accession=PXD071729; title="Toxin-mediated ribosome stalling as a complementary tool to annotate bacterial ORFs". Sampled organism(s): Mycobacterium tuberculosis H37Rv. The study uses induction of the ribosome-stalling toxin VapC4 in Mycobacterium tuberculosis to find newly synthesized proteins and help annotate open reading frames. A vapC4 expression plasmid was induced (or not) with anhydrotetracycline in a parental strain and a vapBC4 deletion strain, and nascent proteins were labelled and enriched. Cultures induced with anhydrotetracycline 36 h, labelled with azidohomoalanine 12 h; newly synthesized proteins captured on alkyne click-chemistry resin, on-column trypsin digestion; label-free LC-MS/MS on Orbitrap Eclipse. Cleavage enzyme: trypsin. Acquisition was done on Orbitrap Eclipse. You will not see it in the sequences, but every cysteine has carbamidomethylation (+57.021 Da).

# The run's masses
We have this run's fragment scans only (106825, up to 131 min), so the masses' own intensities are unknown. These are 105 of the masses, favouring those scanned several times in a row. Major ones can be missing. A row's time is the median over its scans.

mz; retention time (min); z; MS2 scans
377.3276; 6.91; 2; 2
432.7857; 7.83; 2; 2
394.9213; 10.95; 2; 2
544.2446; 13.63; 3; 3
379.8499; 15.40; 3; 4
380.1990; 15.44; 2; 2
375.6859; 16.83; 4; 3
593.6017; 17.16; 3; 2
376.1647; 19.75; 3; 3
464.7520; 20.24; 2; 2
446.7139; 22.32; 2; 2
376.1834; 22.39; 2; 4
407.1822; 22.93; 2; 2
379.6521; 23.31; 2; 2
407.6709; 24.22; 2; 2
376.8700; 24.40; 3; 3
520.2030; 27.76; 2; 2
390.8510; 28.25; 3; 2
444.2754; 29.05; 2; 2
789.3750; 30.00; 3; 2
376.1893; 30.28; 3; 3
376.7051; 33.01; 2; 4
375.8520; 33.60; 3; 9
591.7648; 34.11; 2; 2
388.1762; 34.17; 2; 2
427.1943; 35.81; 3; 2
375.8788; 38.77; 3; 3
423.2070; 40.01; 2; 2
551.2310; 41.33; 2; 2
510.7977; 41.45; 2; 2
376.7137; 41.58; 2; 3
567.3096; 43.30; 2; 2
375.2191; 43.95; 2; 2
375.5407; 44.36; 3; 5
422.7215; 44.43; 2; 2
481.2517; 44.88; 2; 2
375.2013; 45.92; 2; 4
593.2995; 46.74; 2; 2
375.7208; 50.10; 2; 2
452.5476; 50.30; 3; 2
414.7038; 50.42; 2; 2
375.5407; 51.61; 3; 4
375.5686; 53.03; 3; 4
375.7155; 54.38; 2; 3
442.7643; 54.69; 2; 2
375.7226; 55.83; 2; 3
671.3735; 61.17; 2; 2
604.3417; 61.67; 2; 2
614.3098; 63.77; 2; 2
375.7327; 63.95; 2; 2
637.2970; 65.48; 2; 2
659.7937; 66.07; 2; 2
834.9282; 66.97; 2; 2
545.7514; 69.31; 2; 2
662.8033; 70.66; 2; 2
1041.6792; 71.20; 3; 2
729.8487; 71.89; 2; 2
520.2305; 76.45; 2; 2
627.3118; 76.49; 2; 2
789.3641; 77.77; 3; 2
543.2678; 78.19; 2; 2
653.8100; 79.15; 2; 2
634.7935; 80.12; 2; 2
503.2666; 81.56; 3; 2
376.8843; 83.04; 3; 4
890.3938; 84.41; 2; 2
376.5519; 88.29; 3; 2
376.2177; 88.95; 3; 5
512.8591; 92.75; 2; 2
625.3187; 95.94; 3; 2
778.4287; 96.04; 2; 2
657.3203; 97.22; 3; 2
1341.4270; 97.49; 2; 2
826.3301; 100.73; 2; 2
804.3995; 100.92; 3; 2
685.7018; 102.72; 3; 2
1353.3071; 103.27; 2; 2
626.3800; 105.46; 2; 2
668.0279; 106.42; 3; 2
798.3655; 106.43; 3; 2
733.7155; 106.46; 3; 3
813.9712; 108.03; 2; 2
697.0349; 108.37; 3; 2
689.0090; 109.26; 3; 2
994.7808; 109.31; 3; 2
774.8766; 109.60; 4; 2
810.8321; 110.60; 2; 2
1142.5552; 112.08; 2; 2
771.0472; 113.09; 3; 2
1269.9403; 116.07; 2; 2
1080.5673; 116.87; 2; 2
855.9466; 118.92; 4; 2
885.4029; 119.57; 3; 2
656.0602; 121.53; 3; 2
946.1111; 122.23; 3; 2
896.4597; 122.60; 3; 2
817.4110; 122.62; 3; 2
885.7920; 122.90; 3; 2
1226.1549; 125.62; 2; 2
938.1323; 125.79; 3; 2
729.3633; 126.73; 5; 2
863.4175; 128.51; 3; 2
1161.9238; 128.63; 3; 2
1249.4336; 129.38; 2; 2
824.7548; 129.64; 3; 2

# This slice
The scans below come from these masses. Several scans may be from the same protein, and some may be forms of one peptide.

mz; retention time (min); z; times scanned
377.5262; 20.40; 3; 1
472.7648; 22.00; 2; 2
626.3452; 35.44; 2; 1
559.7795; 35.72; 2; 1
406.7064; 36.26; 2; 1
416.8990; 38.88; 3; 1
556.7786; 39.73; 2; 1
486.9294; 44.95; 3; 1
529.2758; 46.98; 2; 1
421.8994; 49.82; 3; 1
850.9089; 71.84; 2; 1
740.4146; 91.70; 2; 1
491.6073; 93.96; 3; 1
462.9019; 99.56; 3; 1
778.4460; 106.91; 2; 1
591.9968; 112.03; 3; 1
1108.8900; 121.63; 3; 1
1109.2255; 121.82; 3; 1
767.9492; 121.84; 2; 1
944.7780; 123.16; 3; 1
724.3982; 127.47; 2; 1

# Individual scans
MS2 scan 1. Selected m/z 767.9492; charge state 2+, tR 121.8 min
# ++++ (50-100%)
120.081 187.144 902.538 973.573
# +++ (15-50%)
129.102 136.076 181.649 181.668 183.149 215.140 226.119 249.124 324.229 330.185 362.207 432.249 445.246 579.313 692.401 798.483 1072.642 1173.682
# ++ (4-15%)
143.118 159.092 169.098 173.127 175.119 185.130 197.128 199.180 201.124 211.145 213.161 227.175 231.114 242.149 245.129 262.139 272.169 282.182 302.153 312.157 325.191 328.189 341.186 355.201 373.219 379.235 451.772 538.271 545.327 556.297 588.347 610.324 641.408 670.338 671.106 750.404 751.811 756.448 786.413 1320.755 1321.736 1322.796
Fragment assignments: 187.144 is a2, 902.538 is y8, 120.081 is imm(F), 973.573 is y9, 215.140 is b2, 579.313 is y5, 1173.682 is y11, 692.401 is y6, 445.246 is b4-H2O, 129.102 is y1-H2O, 183.149 is int(PI-CO), 1072.642 is y10, 432.249 is y4, 249.124 is int(FT), 324.229 is int(PIL), 362.207 is b3, 231.114 is int(FT-H2O), 1320.755 is y12, 197.128 is b2-H2O, 211.145 is int(PI), 262.139 is y2, 282.182 is int(API), 199.180 is int(IL-CO), 451.772 is y8^2, 641.408 is int(PILFGL), 201.124 is int(TV), 173.127 is int(TV-CO), 169.098 is int(AP), 227.175 is int(IL)
Interpretation: TLFTVAPILFGLDK
Match probability: 99%
From: Probable transmembrane protein (Rv2617c, I6XER9)

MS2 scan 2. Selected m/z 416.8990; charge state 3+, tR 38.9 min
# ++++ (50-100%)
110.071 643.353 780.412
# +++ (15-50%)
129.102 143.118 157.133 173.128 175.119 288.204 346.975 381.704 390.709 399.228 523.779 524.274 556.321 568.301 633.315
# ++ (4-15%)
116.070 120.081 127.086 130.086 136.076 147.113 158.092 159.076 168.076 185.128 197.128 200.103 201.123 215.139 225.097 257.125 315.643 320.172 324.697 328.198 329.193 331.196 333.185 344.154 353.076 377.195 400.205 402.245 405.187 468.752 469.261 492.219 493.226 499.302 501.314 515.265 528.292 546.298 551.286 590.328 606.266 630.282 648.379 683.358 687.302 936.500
Fragment assignments: 643.353 is y7, 780.412 is y8, 110.071 is imm(H), 556.321 is y6, 157.133 is a2, 390.709 is y8^2, 524.274 is y11-NH3^2, 381.704 is y8-H2O^2, 523.779 is y11-H2O^2, 568.301 is y12^2, 185.128 is b2, 936.500 is y10, 329.193 is y3, 200.103 is int(AQ), 257.125 is int(AQG), 116.070 is y1, 468.752 is y10^2, 499.302 is y5, 225.097 is int(HS)
Interpretation: LAQGVHSGGIGRP
Match probability: 99%
From: Probable transmembrane protein (Rv2617c, I6XER9)

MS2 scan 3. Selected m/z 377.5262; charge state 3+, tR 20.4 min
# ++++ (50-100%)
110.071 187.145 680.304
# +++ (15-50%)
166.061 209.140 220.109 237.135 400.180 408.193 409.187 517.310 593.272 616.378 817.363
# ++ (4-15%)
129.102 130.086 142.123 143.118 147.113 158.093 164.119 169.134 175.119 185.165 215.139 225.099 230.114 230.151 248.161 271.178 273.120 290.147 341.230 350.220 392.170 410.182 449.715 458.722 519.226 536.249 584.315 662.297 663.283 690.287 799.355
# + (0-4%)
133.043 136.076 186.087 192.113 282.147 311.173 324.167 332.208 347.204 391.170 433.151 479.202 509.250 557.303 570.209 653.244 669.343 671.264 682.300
Fragment assignments: 110.071 is imm(H), 187.145 is a2, 680.304 is y6, 237.135 is int(VH), 409.187 is y7^2, 209.140 is int(VH-CO), 400.180 is y7-H2O^2, 593.272 is y5, 408.193 is y3, 817.363 is y7, 129.102 is y1-H2O, 248.161 is y2, 225.099 is int(HS), 147.113 is y1, 410.182 is int(HSGQ), 130.086 is y1-NH3, 350.220 is int(LVH), 449.715 is y8-H2O^2, 519.226 is y4-NH3, 273.120 is int(SGQ), 663.283 is y6-NH3, 799.355 is y7-H2O, 458.722 is y8^2, 215.139 is b2, 662.297 is y6-H2O, 158.093 is int(GQ-CO), 536.249 is y4, 230.151 is y2-H2O, 186.087 is int(GQ), 133.043 is imm(C(cam)), 433.151 is int(SGQC), 324.167 is int(VHS), 391.170 is y3-NH3
Interpretation: TLVHSGQCTK
Match probability: 99%
From: S-nitrosomycothiol reductase MscR (mscR, O53533)

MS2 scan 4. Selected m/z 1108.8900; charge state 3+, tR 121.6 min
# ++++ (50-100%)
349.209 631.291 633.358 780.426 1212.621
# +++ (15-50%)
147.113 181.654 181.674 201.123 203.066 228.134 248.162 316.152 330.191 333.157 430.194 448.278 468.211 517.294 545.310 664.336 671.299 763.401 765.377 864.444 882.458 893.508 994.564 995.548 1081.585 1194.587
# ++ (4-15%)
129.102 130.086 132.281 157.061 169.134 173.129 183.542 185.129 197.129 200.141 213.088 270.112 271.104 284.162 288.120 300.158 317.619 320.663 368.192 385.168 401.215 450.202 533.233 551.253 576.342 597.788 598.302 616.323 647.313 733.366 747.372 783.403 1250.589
Fragment assignments: 349.209 is y3, 780.426 is y7, 1212.621 is y11, 633.358 is y6, 448.278 is y4, 1081.585 is y10, 228.134 is int(IN), 248.162 is y2, 994.564 is y9, 316.152 is b3, 430.194 is b4, 893.508 is y8, 147.113 is y1, 468.211 is int(PDGPT), 333.157 is int(FGQ), 201.123 is int(TV), 763.401 is y7-NH3, 203.066 is b2, 129.102 is y1-H2O, 130.086 is y1-NH3, 598.302 is y11-NH3^2, 185.129 is int(IA), 300.158 is int(PTT), 576.342 is y5, 616.323 is y6-NH3, 213.088 is int(PD), 288.120 is int(ADT), 200.141 is int(IN-CO), 173.129 is int(TV-CO)
Interpretation: SDINPDGPTTLTVIADTGSGSIMSTIFGQVTTK
Match probability: 90%
From: Conserved ala-, pro-rich protein (Rv1157c, O06555)

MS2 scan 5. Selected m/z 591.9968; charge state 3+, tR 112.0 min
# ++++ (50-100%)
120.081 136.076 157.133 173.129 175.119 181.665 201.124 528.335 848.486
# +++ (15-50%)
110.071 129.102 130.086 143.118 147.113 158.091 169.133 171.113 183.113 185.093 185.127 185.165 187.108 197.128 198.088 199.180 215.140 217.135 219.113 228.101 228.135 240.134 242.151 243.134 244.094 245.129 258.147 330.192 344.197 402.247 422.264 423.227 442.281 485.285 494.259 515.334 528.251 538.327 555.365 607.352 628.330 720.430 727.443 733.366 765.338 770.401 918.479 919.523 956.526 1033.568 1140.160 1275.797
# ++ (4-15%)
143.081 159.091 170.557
Fragment assignments: 120.081 is imm(F), 173.129 is a2, 848.486 is y8, 201.124 is b2, 423.227 is y3, 720.430 is y6, 1033.568 is y10, 919.523 is y9, 129.102 is y1-H2O, 607.352 is y5, 494.259 is y4, 147.113 is y1, 628.330 is b7, 130.086 is y1-NH3, 258.147 is y2-H2O, 242.151 is int(GAL), 183.113 is b2-H2O, 244.094 is int(ADG)
Interpretation: SLAADGIINAGALIAFEK
Match probability: 99%
From: FHA domain-containing protein (Rv3863, P96214)

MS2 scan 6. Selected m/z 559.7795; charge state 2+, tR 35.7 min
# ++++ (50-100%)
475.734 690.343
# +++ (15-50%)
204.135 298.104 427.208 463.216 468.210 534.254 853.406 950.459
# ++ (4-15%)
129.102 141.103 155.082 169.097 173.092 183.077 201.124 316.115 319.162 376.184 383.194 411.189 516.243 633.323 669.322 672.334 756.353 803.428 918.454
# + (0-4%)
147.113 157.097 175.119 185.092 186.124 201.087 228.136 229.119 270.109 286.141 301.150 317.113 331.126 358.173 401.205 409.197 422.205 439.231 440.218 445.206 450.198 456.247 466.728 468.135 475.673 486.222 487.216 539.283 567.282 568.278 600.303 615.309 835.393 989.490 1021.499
Fragment assignments: 475.734 is y8^2, 853.406 is y7, 427.208 is y7^2, 950.459 is y8, 756.353 is y6, 383.194 is int(PPST), 141.103 is a2, 169.097 is b2, 669.322 is y5, 286.141 is int(PST), 1021.499 is y9, 466.728 is y8-H2O^2, 422.205 is y3-NH3, 439.231 is y3, 568.278 is y4, 175.119 is y1, 157.097 is int(PS-CO), 835.393 is y7-H2O, 185.092 is int(PS)
Interpretation: PAPPSTEYTR
Match probability: 99%
From: Hydrolase (Rv3626c, O06381)

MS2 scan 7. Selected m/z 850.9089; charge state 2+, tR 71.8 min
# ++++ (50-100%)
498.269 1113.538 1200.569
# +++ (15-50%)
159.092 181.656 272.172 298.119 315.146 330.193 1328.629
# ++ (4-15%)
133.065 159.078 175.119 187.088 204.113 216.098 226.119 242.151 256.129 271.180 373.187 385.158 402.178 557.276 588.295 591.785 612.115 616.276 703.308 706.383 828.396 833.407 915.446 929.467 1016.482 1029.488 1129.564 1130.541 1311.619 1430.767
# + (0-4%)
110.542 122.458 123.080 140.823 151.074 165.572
Fragment assignments: 1113.538 is y10, 1200.569 is y11, 498.269 is y4, 159.092 is imm(W), 272.172 is y2, 315.146 is int(WQ), 1328.629 is y12, 402.178 is int(WQS), 1311.619 is y12-NH3, 373.187 is b3, 915.446 is y8, 175.119 is y1, 1016.482 is y9, 828.396 is y7, 591.785 is y11-H2O^2, 557.276 is y10^2, 616.276 is int(PTSCAV), 216.098 is int(QS)
Interpretation: SVWQSPTSCAVPEPR
Match probability: 99%
From: Probable succinate dehydrogenase [membrane anchor subunit] (Succinic dehydrogenase) (Rv0249c, O53671)

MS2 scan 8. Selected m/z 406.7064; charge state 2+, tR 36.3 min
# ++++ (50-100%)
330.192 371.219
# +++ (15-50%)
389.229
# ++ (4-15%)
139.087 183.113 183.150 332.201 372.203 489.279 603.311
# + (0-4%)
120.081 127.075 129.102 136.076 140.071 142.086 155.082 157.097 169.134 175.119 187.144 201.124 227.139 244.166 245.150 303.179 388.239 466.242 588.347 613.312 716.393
Fragment assignments: 136.076 is imm(Y), 175.119 is y1, 466.242 is y3, 120.081 is imm(F), 303.179 is y2
Interpretation: AGFAYQR
Match probability: 90%
From: Probable conserved transmembrane protein (Rv2772c, I6YA75)

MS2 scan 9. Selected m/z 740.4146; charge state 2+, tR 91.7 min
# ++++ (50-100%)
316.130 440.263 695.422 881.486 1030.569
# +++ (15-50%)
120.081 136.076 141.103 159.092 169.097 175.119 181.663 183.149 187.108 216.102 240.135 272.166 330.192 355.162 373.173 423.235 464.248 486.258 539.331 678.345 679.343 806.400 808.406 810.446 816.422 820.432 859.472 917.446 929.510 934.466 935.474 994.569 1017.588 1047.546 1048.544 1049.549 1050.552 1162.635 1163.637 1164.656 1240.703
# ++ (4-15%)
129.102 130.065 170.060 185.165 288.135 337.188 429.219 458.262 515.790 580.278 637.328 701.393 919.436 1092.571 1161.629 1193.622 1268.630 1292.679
Fragment assignments: 440.263 is y4, 881.486 is y9, 695.422 is y7, 994.569 is y10, 175.119 is y1, 810.446 is y8, 187.108 is a2, 486.258 is b5, 355.162 is b4-H2O, 423.235 is y4-NH3, 539.331 is y5, 373.173 is b4, 458.262 is a5
Interpretation: DVTGLIADGVVPPAR
Match probability: 99%
From: Hydrolase (Rv3626c, O06381)

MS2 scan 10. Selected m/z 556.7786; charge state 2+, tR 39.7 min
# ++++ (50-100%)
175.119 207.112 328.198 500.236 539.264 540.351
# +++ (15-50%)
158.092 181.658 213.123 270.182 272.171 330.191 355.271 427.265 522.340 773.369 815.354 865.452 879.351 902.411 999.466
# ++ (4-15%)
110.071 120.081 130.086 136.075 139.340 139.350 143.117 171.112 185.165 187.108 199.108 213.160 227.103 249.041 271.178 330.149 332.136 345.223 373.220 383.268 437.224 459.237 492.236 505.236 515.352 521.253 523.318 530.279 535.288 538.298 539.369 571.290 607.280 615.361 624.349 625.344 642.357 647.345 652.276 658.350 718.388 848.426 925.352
Fragment assignments: 500.236 is y8^2, 175.119 is y1, 773.369 is y6, 902.411 is y7, 999.466 is y8, 158.092 is y1-NH3, 120.081 is imm(F), 530.279 is y4, 110.071 is imm(H)
Interpretation: LPEDQAHFR
Match probability: 99%
From: Dihydrofolate reductase (folA, P9WNX1)

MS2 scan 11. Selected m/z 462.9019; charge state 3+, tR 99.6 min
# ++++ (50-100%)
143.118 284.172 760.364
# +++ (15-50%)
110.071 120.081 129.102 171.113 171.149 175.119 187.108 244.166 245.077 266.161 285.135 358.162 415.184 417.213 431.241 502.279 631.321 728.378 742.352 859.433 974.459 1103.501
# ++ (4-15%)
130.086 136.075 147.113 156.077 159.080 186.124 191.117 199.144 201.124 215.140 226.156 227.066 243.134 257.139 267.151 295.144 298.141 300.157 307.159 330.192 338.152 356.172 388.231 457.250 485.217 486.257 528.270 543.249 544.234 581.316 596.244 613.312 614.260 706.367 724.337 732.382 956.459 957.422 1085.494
Fragment assignments: 143.118 is a2, 284.172 is y2, 760.364 is y6, 120.081 is imm(F), 110.071 is imm(H), 974.459 is y8, 171.113 is b2, 631.321 is y5, 502.279 is y4, 266.161 is y2-H2O, 431.241 is y3, 859.433 is y7, 245.077 is int(ED), 1103.501 is y9, 415.184 is int(GLED), 742.352 is y6-H2O, 129.102 is y1-H2O, 285.135 is int(FH), 358.162 is int(LED), 147.113 is y1, 528.270 is b5, 215.140 is int(LE-CO), 613.312 is y5-H2O, 130.086 is y1-NH3, 485.217 is int(EAFH), 227.066 is int(ED-H2O), 243.134 is int(LE), 356.172 is int(AFH), 543.249 is y9-H2O^2, 300.157 is int(GLE), 257.139 is int(FH-CO), 956.459 is b9, 307.159 is y5-H2O^2
Interpretation: IGLEDVEEAFHK
Match probability: 99%
From: S-nitrosomycothiol reductase MscR (mscR, O53533)

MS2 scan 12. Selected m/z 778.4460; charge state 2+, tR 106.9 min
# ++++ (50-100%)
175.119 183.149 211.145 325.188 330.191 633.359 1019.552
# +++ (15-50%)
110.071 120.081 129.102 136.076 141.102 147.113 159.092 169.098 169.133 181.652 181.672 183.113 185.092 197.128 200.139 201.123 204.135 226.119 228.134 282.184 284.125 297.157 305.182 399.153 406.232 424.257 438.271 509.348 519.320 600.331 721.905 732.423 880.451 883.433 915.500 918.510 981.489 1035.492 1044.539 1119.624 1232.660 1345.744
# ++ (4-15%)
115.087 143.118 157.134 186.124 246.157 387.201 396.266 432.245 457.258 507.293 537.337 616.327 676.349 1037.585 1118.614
Fragment assignments: 183.149 is a2, 325.188 is int(PLN), 1019.552 is y9, 211.145 is b2, 633.359 is y6, 129.102 is y1-H2O, 406.232 is y4, 1232.660 is y11, 918.510 is y8, 305.182 is y3, 732.423 is y7, 509.348 is a5, 204.135 is y2, 424.257 is int(PLNV), 147.113 is y1, 1345.744 is y12, 519.320 is y5, 438.271 is b4, 159.092 is imm(W), 721.905 is y13^2, 1119.624 is y10 13C, 1037.585 is b9, 186.124 is y2-H2O, 1118.614 is y10, 387.201 is int(VTW), 616.327 is y6-NH3, 537.337 is b5
Interpretation: LPLNVTWVNLTTGK
Match probability: 99%
From: Conserved ala-, pro-rich protein (Rv1157c, O06555)

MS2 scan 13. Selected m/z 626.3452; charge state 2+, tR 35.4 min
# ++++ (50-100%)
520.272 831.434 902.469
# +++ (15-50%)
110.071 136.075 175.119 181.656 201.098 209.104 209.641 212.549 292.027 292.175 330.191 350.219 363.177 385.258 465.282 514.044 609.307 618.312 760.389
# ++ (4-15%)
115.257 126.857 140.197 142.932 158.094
Fragment assignments: 520.272 is y10^2, 902.469 is y9, 831.434 is y8, 175.119 is y1, 110.071 is imm(H), 350.219 is b3, 209.104 is int(HA), 760.389 is y7, 158.094 is y1-NH3
Interpretation: VLHAANEGVVSR
Match probability: 90%
From: dTDP-4-dehydrorhamnose reductase (rmlD, P9WH09)

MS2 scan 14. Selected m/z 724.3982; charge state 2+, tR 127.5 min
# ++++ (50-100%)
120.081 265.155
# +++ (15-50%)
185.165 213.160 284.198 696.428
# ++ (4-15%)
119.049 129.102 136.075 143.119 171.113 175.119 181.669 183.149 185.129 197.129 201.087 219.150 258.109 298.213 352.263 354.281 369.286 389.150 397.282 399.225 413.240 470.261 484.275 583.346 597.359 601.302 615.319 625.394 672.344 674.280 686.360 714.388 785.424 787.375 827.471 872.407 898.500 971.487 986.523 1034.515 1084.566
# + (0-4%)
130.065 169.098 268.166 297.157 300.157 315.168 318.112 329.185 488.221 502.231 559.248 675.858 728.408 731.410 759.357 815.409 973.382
Fragment assignments: 120.081 is imm(F), 265.155 is y2, 284.198 is b3, 213.160 is b2, 185.165 is a2, 696.428 is b7, 397.282 is b4, 827.471 is b8, 1084.566 is b11, 369.286 is a4, 389.150 is int(DAMA), 898.500 is b9, 298.213 is int(LAL), 185.129 is int(LA), 413.240 is int(ALID), 201.087 is int(AE), 625.394 is b6, 258.109 is int(AEG), 300.157 is int(IDA), 318.112 is int(DAM)
Interpretation: VLALIDAMAEGVFV
Match probability: 99%
From: Mycobacterial cidal antitoxin MbcA (mbcA, P9WLP7)

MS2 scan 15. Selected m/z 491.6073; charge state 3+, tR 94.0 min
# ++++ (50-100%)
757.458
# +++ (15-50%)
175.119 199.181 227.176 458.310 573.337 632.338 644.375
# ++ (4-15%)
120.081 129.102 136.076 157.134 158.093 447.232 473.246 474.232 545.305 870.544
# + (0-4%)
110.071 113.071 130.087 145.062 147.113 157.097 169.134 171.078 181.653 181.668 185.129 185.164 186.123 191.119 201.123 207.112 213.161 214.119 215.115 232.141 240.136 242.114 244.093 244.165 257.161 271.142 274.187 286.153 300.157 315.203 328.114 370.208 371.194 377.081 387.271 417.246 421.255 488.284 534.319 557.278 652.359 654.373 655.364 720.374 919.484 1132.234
Fragment assignments: 175.119 is y1, 632.338 is y6, 129.102 is a2, 545.305 is y5, 158.093 is y1-NH3, 488.284 is y4, 286.153 is y2-H2O, 919.484 is y9, 271.142 is b3, 417.246 is y3, 370.208 is b4, 157.097 is b2
Interpretation: GVNVLASTVSGAIER
Match probability: 99%
From: Mycobacterial cidal antitoxin MbcA (mbcA, P9WLP7)
Probably co-isolated: LILADAIVR [z=2] - 227.176 is b2, 274.187 is y2, 387.271 is y3, 458.310 is y4, 573.337 is y5, 644.375 is y6, 757.458 is y7, 870.544 is y8

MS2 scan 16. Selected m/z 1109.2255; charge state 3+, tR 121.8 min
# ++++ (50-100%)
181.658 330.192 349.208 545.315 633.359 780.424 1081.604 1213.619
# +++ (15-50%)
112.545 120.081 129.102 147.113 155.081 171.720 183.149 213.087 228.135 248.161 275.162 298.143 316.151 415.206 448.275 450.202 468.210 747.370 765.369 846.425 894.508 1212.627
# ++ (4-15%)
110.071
Fragment assignments: 633.359 is y6, 780.424 is y7, 349.208 is y3, 1081.604 is y10, 129.102 is y1-H2O, 316.151 is b3, 298.143 is b3-H2O, 1212.627 is y11, 228.135 is int(IN), 213.087 is int(PD), 448.275 is y4, 120.081 is imm(F), 147.113 is y1, 468.210 is int(PDGPT), 248.161 is y2, 155.081 is int(GP)
Interpretation: SDINPDGPTTLTVIADTGSGSIMSTIFGQVTTK via the M+1 peak
Match probability: 90%
From: Conserved ala-, pro-rich protein (Rv1157c, O06555)

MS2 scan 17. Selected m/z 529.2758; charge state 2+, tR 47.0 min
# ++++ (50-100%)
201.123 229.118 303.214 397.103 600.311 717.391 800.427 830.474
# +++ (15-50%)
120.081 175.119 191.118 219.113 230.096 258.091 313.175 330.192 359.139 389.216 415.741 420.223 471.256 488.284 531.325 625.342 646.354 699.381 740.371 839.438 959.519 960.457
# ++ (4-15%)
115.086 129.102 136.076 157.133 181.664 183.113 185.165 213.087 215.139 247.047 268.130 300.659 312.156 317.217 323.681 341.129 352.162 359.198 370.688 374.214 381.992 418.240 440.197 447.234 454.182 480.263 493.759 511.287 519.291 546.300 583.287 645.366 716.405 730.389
Fragment assignments: 175.119 is y1, 740.371 is y6, 191.118 is a2, 625.342 is y5, 839.438 is y7, 120.081 is imm(F), 313.175 is y5^2, 471.256 is y4-NH3, 488.284 is y4, 420.223 is y7^2, 219.113 is b2, 389.216 is y3, 370.688 is y6^2, 493.759 is y8^2, 352.162 is int(VDH)
Interpretation: AFVDHVVDR
Match probability: 99%
From: Hydrolase (Rv3626c, O06381)
Probably co-isolated: VEIADIDKR [z=2] - 229.118 is b2, 303.214 is y2, 418.240 is y3, 531.325 is y4, 646.354 is y5, 717.391 is y6, 830.474 is y7, 959.519 is y8

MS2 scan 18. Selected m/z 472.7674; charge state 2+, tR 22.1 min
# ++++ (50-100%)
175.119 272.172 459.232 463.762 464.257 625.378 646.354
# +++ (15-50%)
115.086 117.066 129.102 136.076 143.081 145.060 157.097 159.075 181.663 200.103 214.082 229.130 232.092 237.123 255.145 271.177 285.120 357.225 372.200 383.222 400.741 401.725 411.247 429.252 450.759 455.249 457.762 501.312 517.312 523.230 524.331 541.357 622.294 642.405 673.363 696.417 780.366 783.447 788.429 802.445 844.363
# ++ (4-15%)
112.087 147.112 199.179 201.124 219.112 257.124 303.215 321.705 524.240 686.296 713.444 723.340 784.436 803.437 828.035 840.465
Fragment assignments: 625.378 is y5-NH3, 272.172 is y2, 463.762 is precursor-H2O^2, 175.119 is y1, 464.257 is precursor-NH3^2, 696.417 is y6-NH3, 524.331 is y4-NH3, 400.741 is y7^2, 232.092 is b3, 783.447 is y7-NH3, 673.363 is b7, 145.060 is b2, 642.405 is y5, 429.252 is y8^2, 411.247 is y3-NH3, 255.145 is y2-NH3, 214.082 is b3-H2O, 285.120 is b4-H2O, 357.225 is y6^2, 541.357 is y4, 159.075 is int(SA), 117.066 is a2, 321.705 is y5^2, 713.444 is y6, 112.087 is imm(R-NH3), 840.465 is y8-NH3
Interpretation: SGSATLRPR
Match probability: 99%
From: Conserved ala-, pro-rich protein (Rv1157c, O06555)
Probably co-isolated: AAGVEVDRK [z=2] - 143.081 is b2, 147.112 is y1, 200.103 is b3, 303.215 is y2, 517.312 is y4, 646.354 is y5, 802.445 is y7

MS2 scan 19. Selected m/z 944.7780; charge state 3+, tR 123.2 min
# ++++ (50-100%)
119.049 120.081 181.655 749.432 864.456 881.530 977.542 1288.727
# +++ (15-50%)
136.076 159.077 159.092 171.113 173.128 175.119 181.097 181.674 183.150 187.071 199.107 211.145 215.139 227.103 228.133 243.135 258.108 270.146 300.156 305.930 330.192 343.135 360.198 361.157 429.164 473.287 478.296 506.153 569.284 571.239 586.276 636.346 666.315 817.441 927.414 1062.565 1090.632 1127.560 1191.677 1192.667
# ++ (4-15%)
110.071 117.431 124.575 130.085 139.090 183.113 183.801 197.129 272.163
Fragment assignments: 864.456 is y7, 1288.727 is y11, 977.542 is y8, 120.081 is imm(F), 749.432 is y6, 429.164 is int(PESD), 136.076 is imm(Y), 159.092 is imm(W), 636.346 is y5, 473.287 is y4, 175.119 is y1, 1090.632 is y9, 1191.677 is y10, 343.135 is b3-H2O, 360.198 is y3, 361.157 is b3
Interpretation: SSWYGDCLPESDFPTLIDLYLQGR
Match probability: 90%
From: S-nitrosomycothiol reductase MscR (mscR, O53533)

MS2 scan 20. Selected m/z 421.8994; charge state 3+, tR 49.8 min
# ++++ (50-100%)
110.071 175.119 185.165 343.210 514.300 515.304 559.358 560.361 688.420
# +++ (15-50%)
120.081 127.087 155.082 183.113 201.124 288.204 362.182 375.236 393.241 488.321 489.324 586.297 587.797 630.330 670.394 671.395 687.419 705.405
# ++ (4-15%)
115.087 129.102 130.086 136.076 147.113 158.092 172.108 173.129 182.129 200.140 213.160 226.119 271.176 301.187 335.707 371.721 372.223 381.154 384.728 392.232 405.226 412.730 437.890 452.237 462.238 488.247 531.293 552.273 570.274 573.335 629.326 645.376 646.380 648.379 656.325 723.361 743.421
Fragment assignments: 343.210 is y3, 175.119 is y1, 110.071 is imm(H), 586.297 is y6, 362.182 is y7^2, 381.154 is int(HGAD), 723.361 is y7, 172.108 is y3^2, 158.092 is y1-NH3, 462.238 is y9^2, 200.140 is a2, 452.237 is b9-H2O^2
Interpretation: QVISLHGADPAR
Match probability: 90%
From: D-inositol 3-phosphate glycosyltransferase (mshA, P9WMY7)

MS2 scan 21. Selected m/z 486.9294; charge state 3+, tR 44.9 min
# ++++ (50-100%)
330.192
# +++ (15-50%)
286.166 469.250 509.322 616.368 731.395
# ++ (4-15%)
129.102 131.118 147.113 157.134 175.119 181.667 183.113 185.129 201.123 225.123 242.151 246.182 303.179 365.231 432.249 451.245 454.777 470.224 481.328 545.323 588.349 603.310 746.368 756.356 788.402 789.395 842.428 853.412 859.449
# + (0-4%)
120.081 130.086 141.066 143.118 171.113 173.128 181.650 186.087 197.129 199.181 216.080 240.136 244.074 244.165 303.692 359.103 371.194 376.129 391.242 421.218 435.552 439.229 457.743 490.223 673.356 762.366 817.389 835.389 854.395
Relative to scan 6, the neutral mass is about 340.22 Da heavier. The peaks in common include scan 6's y1, y3, y6 and y7. Shifted by that mass: scan 6's b2 to 509.322 (b5 here).
Fragment assignments: 509.322 is b5, 175.119 is y1, 157.134 is a2, 756.356 is y6, 481.328 is a5, 853.412 is y7, 185.129 is b2, 439.229 is y3, 303.692 is b6^2, 673.356 is y12^2, 835.389 is y7-H2O, 421.218 is y3-H2O
Interpretation: LARPAPPSTEYTR
Match probability: 90%
From: Hydrolase (Rv3626c, O06381)

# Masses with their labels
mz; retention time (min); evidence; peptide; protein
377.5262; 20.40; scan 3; TLVHSGQCTK; mscR
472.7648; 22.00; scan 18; SGSATLRPR; Conserved ala-, pro-rich protein (O06555)
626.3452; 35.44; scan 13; VLHAANEGVVSR; rmlD
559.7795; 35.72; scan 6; PAPPSTEYTR; Hydrolase (O06381)
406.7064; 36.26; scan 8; AGFAYQR; Probable conserved transmembrane protein (I6YA75)
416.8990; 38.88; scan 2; LAQGVHSGGIGRP; Probable transmembrane protein (I6XER9)
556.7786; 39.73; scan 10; LPEDQAHFR; folA
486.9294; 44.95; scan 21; LARPAPPSTEYTR; Hydrolase (O06381)
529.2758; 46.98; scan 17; AFVDHVVDR; Hydrolase (O06381)
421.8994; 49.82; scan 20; QVISLHGADPAR; mshA
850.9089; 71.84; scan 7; SVWQSPTSCAVPEPR; Probable succinate dehydrogenase [membrane anchor subunit] (Succinic dehydrogenase) (O53671)
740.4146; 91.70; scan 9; DVTGLIADGVVPPAR; Hydrolase (O06381)
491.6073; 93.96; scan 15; GVNVLASTVSGAIER; mbcA
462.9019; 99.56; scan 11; IGLEDVEEAFHK; mscR
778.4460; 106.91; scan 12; LPLNVTWVNLTTGK; Conserved ala-, pro-rich protein (O06555)
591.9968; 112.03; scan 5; SLAADGIINAGALIAFEK; FHA domain-containing protein (P96214)
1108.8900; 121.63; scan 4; SDINPDGPTTLTVIADTGSGSIMSTIFGQVTTK; Conserved ala-, pro-rich protein (O06555)
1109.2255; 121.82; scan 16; SDINPDGPTTLTVIADTGSGSIMSTIFGQVTTK via the M+1 peak; Conserved ala-, pro-rich protein (O06555)
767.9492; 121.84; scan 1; TLFTVAPILFGLDK; Probable transmembrane protein (I6XER9)
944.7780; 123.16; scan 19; SSWYGDCLPESDFPTLIDLYLQGR; mscR
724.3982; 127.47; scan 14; VLALIDAMAEGVFV; mbcA

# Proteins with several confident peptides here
- Scans 1 and 2: 2 peptides of Probable transmembrane protein (Rv2617c, I6XER9). These scans cover residues 28-41 and 134-146 of its 146 residues.
- Scans 3, 11 and 19: 3 peptides of S-nitrosomycothiol reductase MscR (mscR, O53533). These scans cover residues 138-147, 303-326 and 337-348 of its 361 residues.
- Scans 4, 12, 16 and 18: 3 peptides of Conserved ala-, pro-rich protein (Rv1157c, O06555). These scans cover residues 300-355 of its 371 residues.
- Scans 6, 9, 17 and 21: 4 peptides of Hydrolase (Rv3626c, O06381). These scans cover residues 25-37, 57-71 and 309-317 of its 350 residues.
- Scans 14 and 15: 2 peptides of Mycobacterial cidal antitoxin MbcA (mbcA, P9WLP7). These scans cover residues 2-16 and 100-113 of its 113 residues.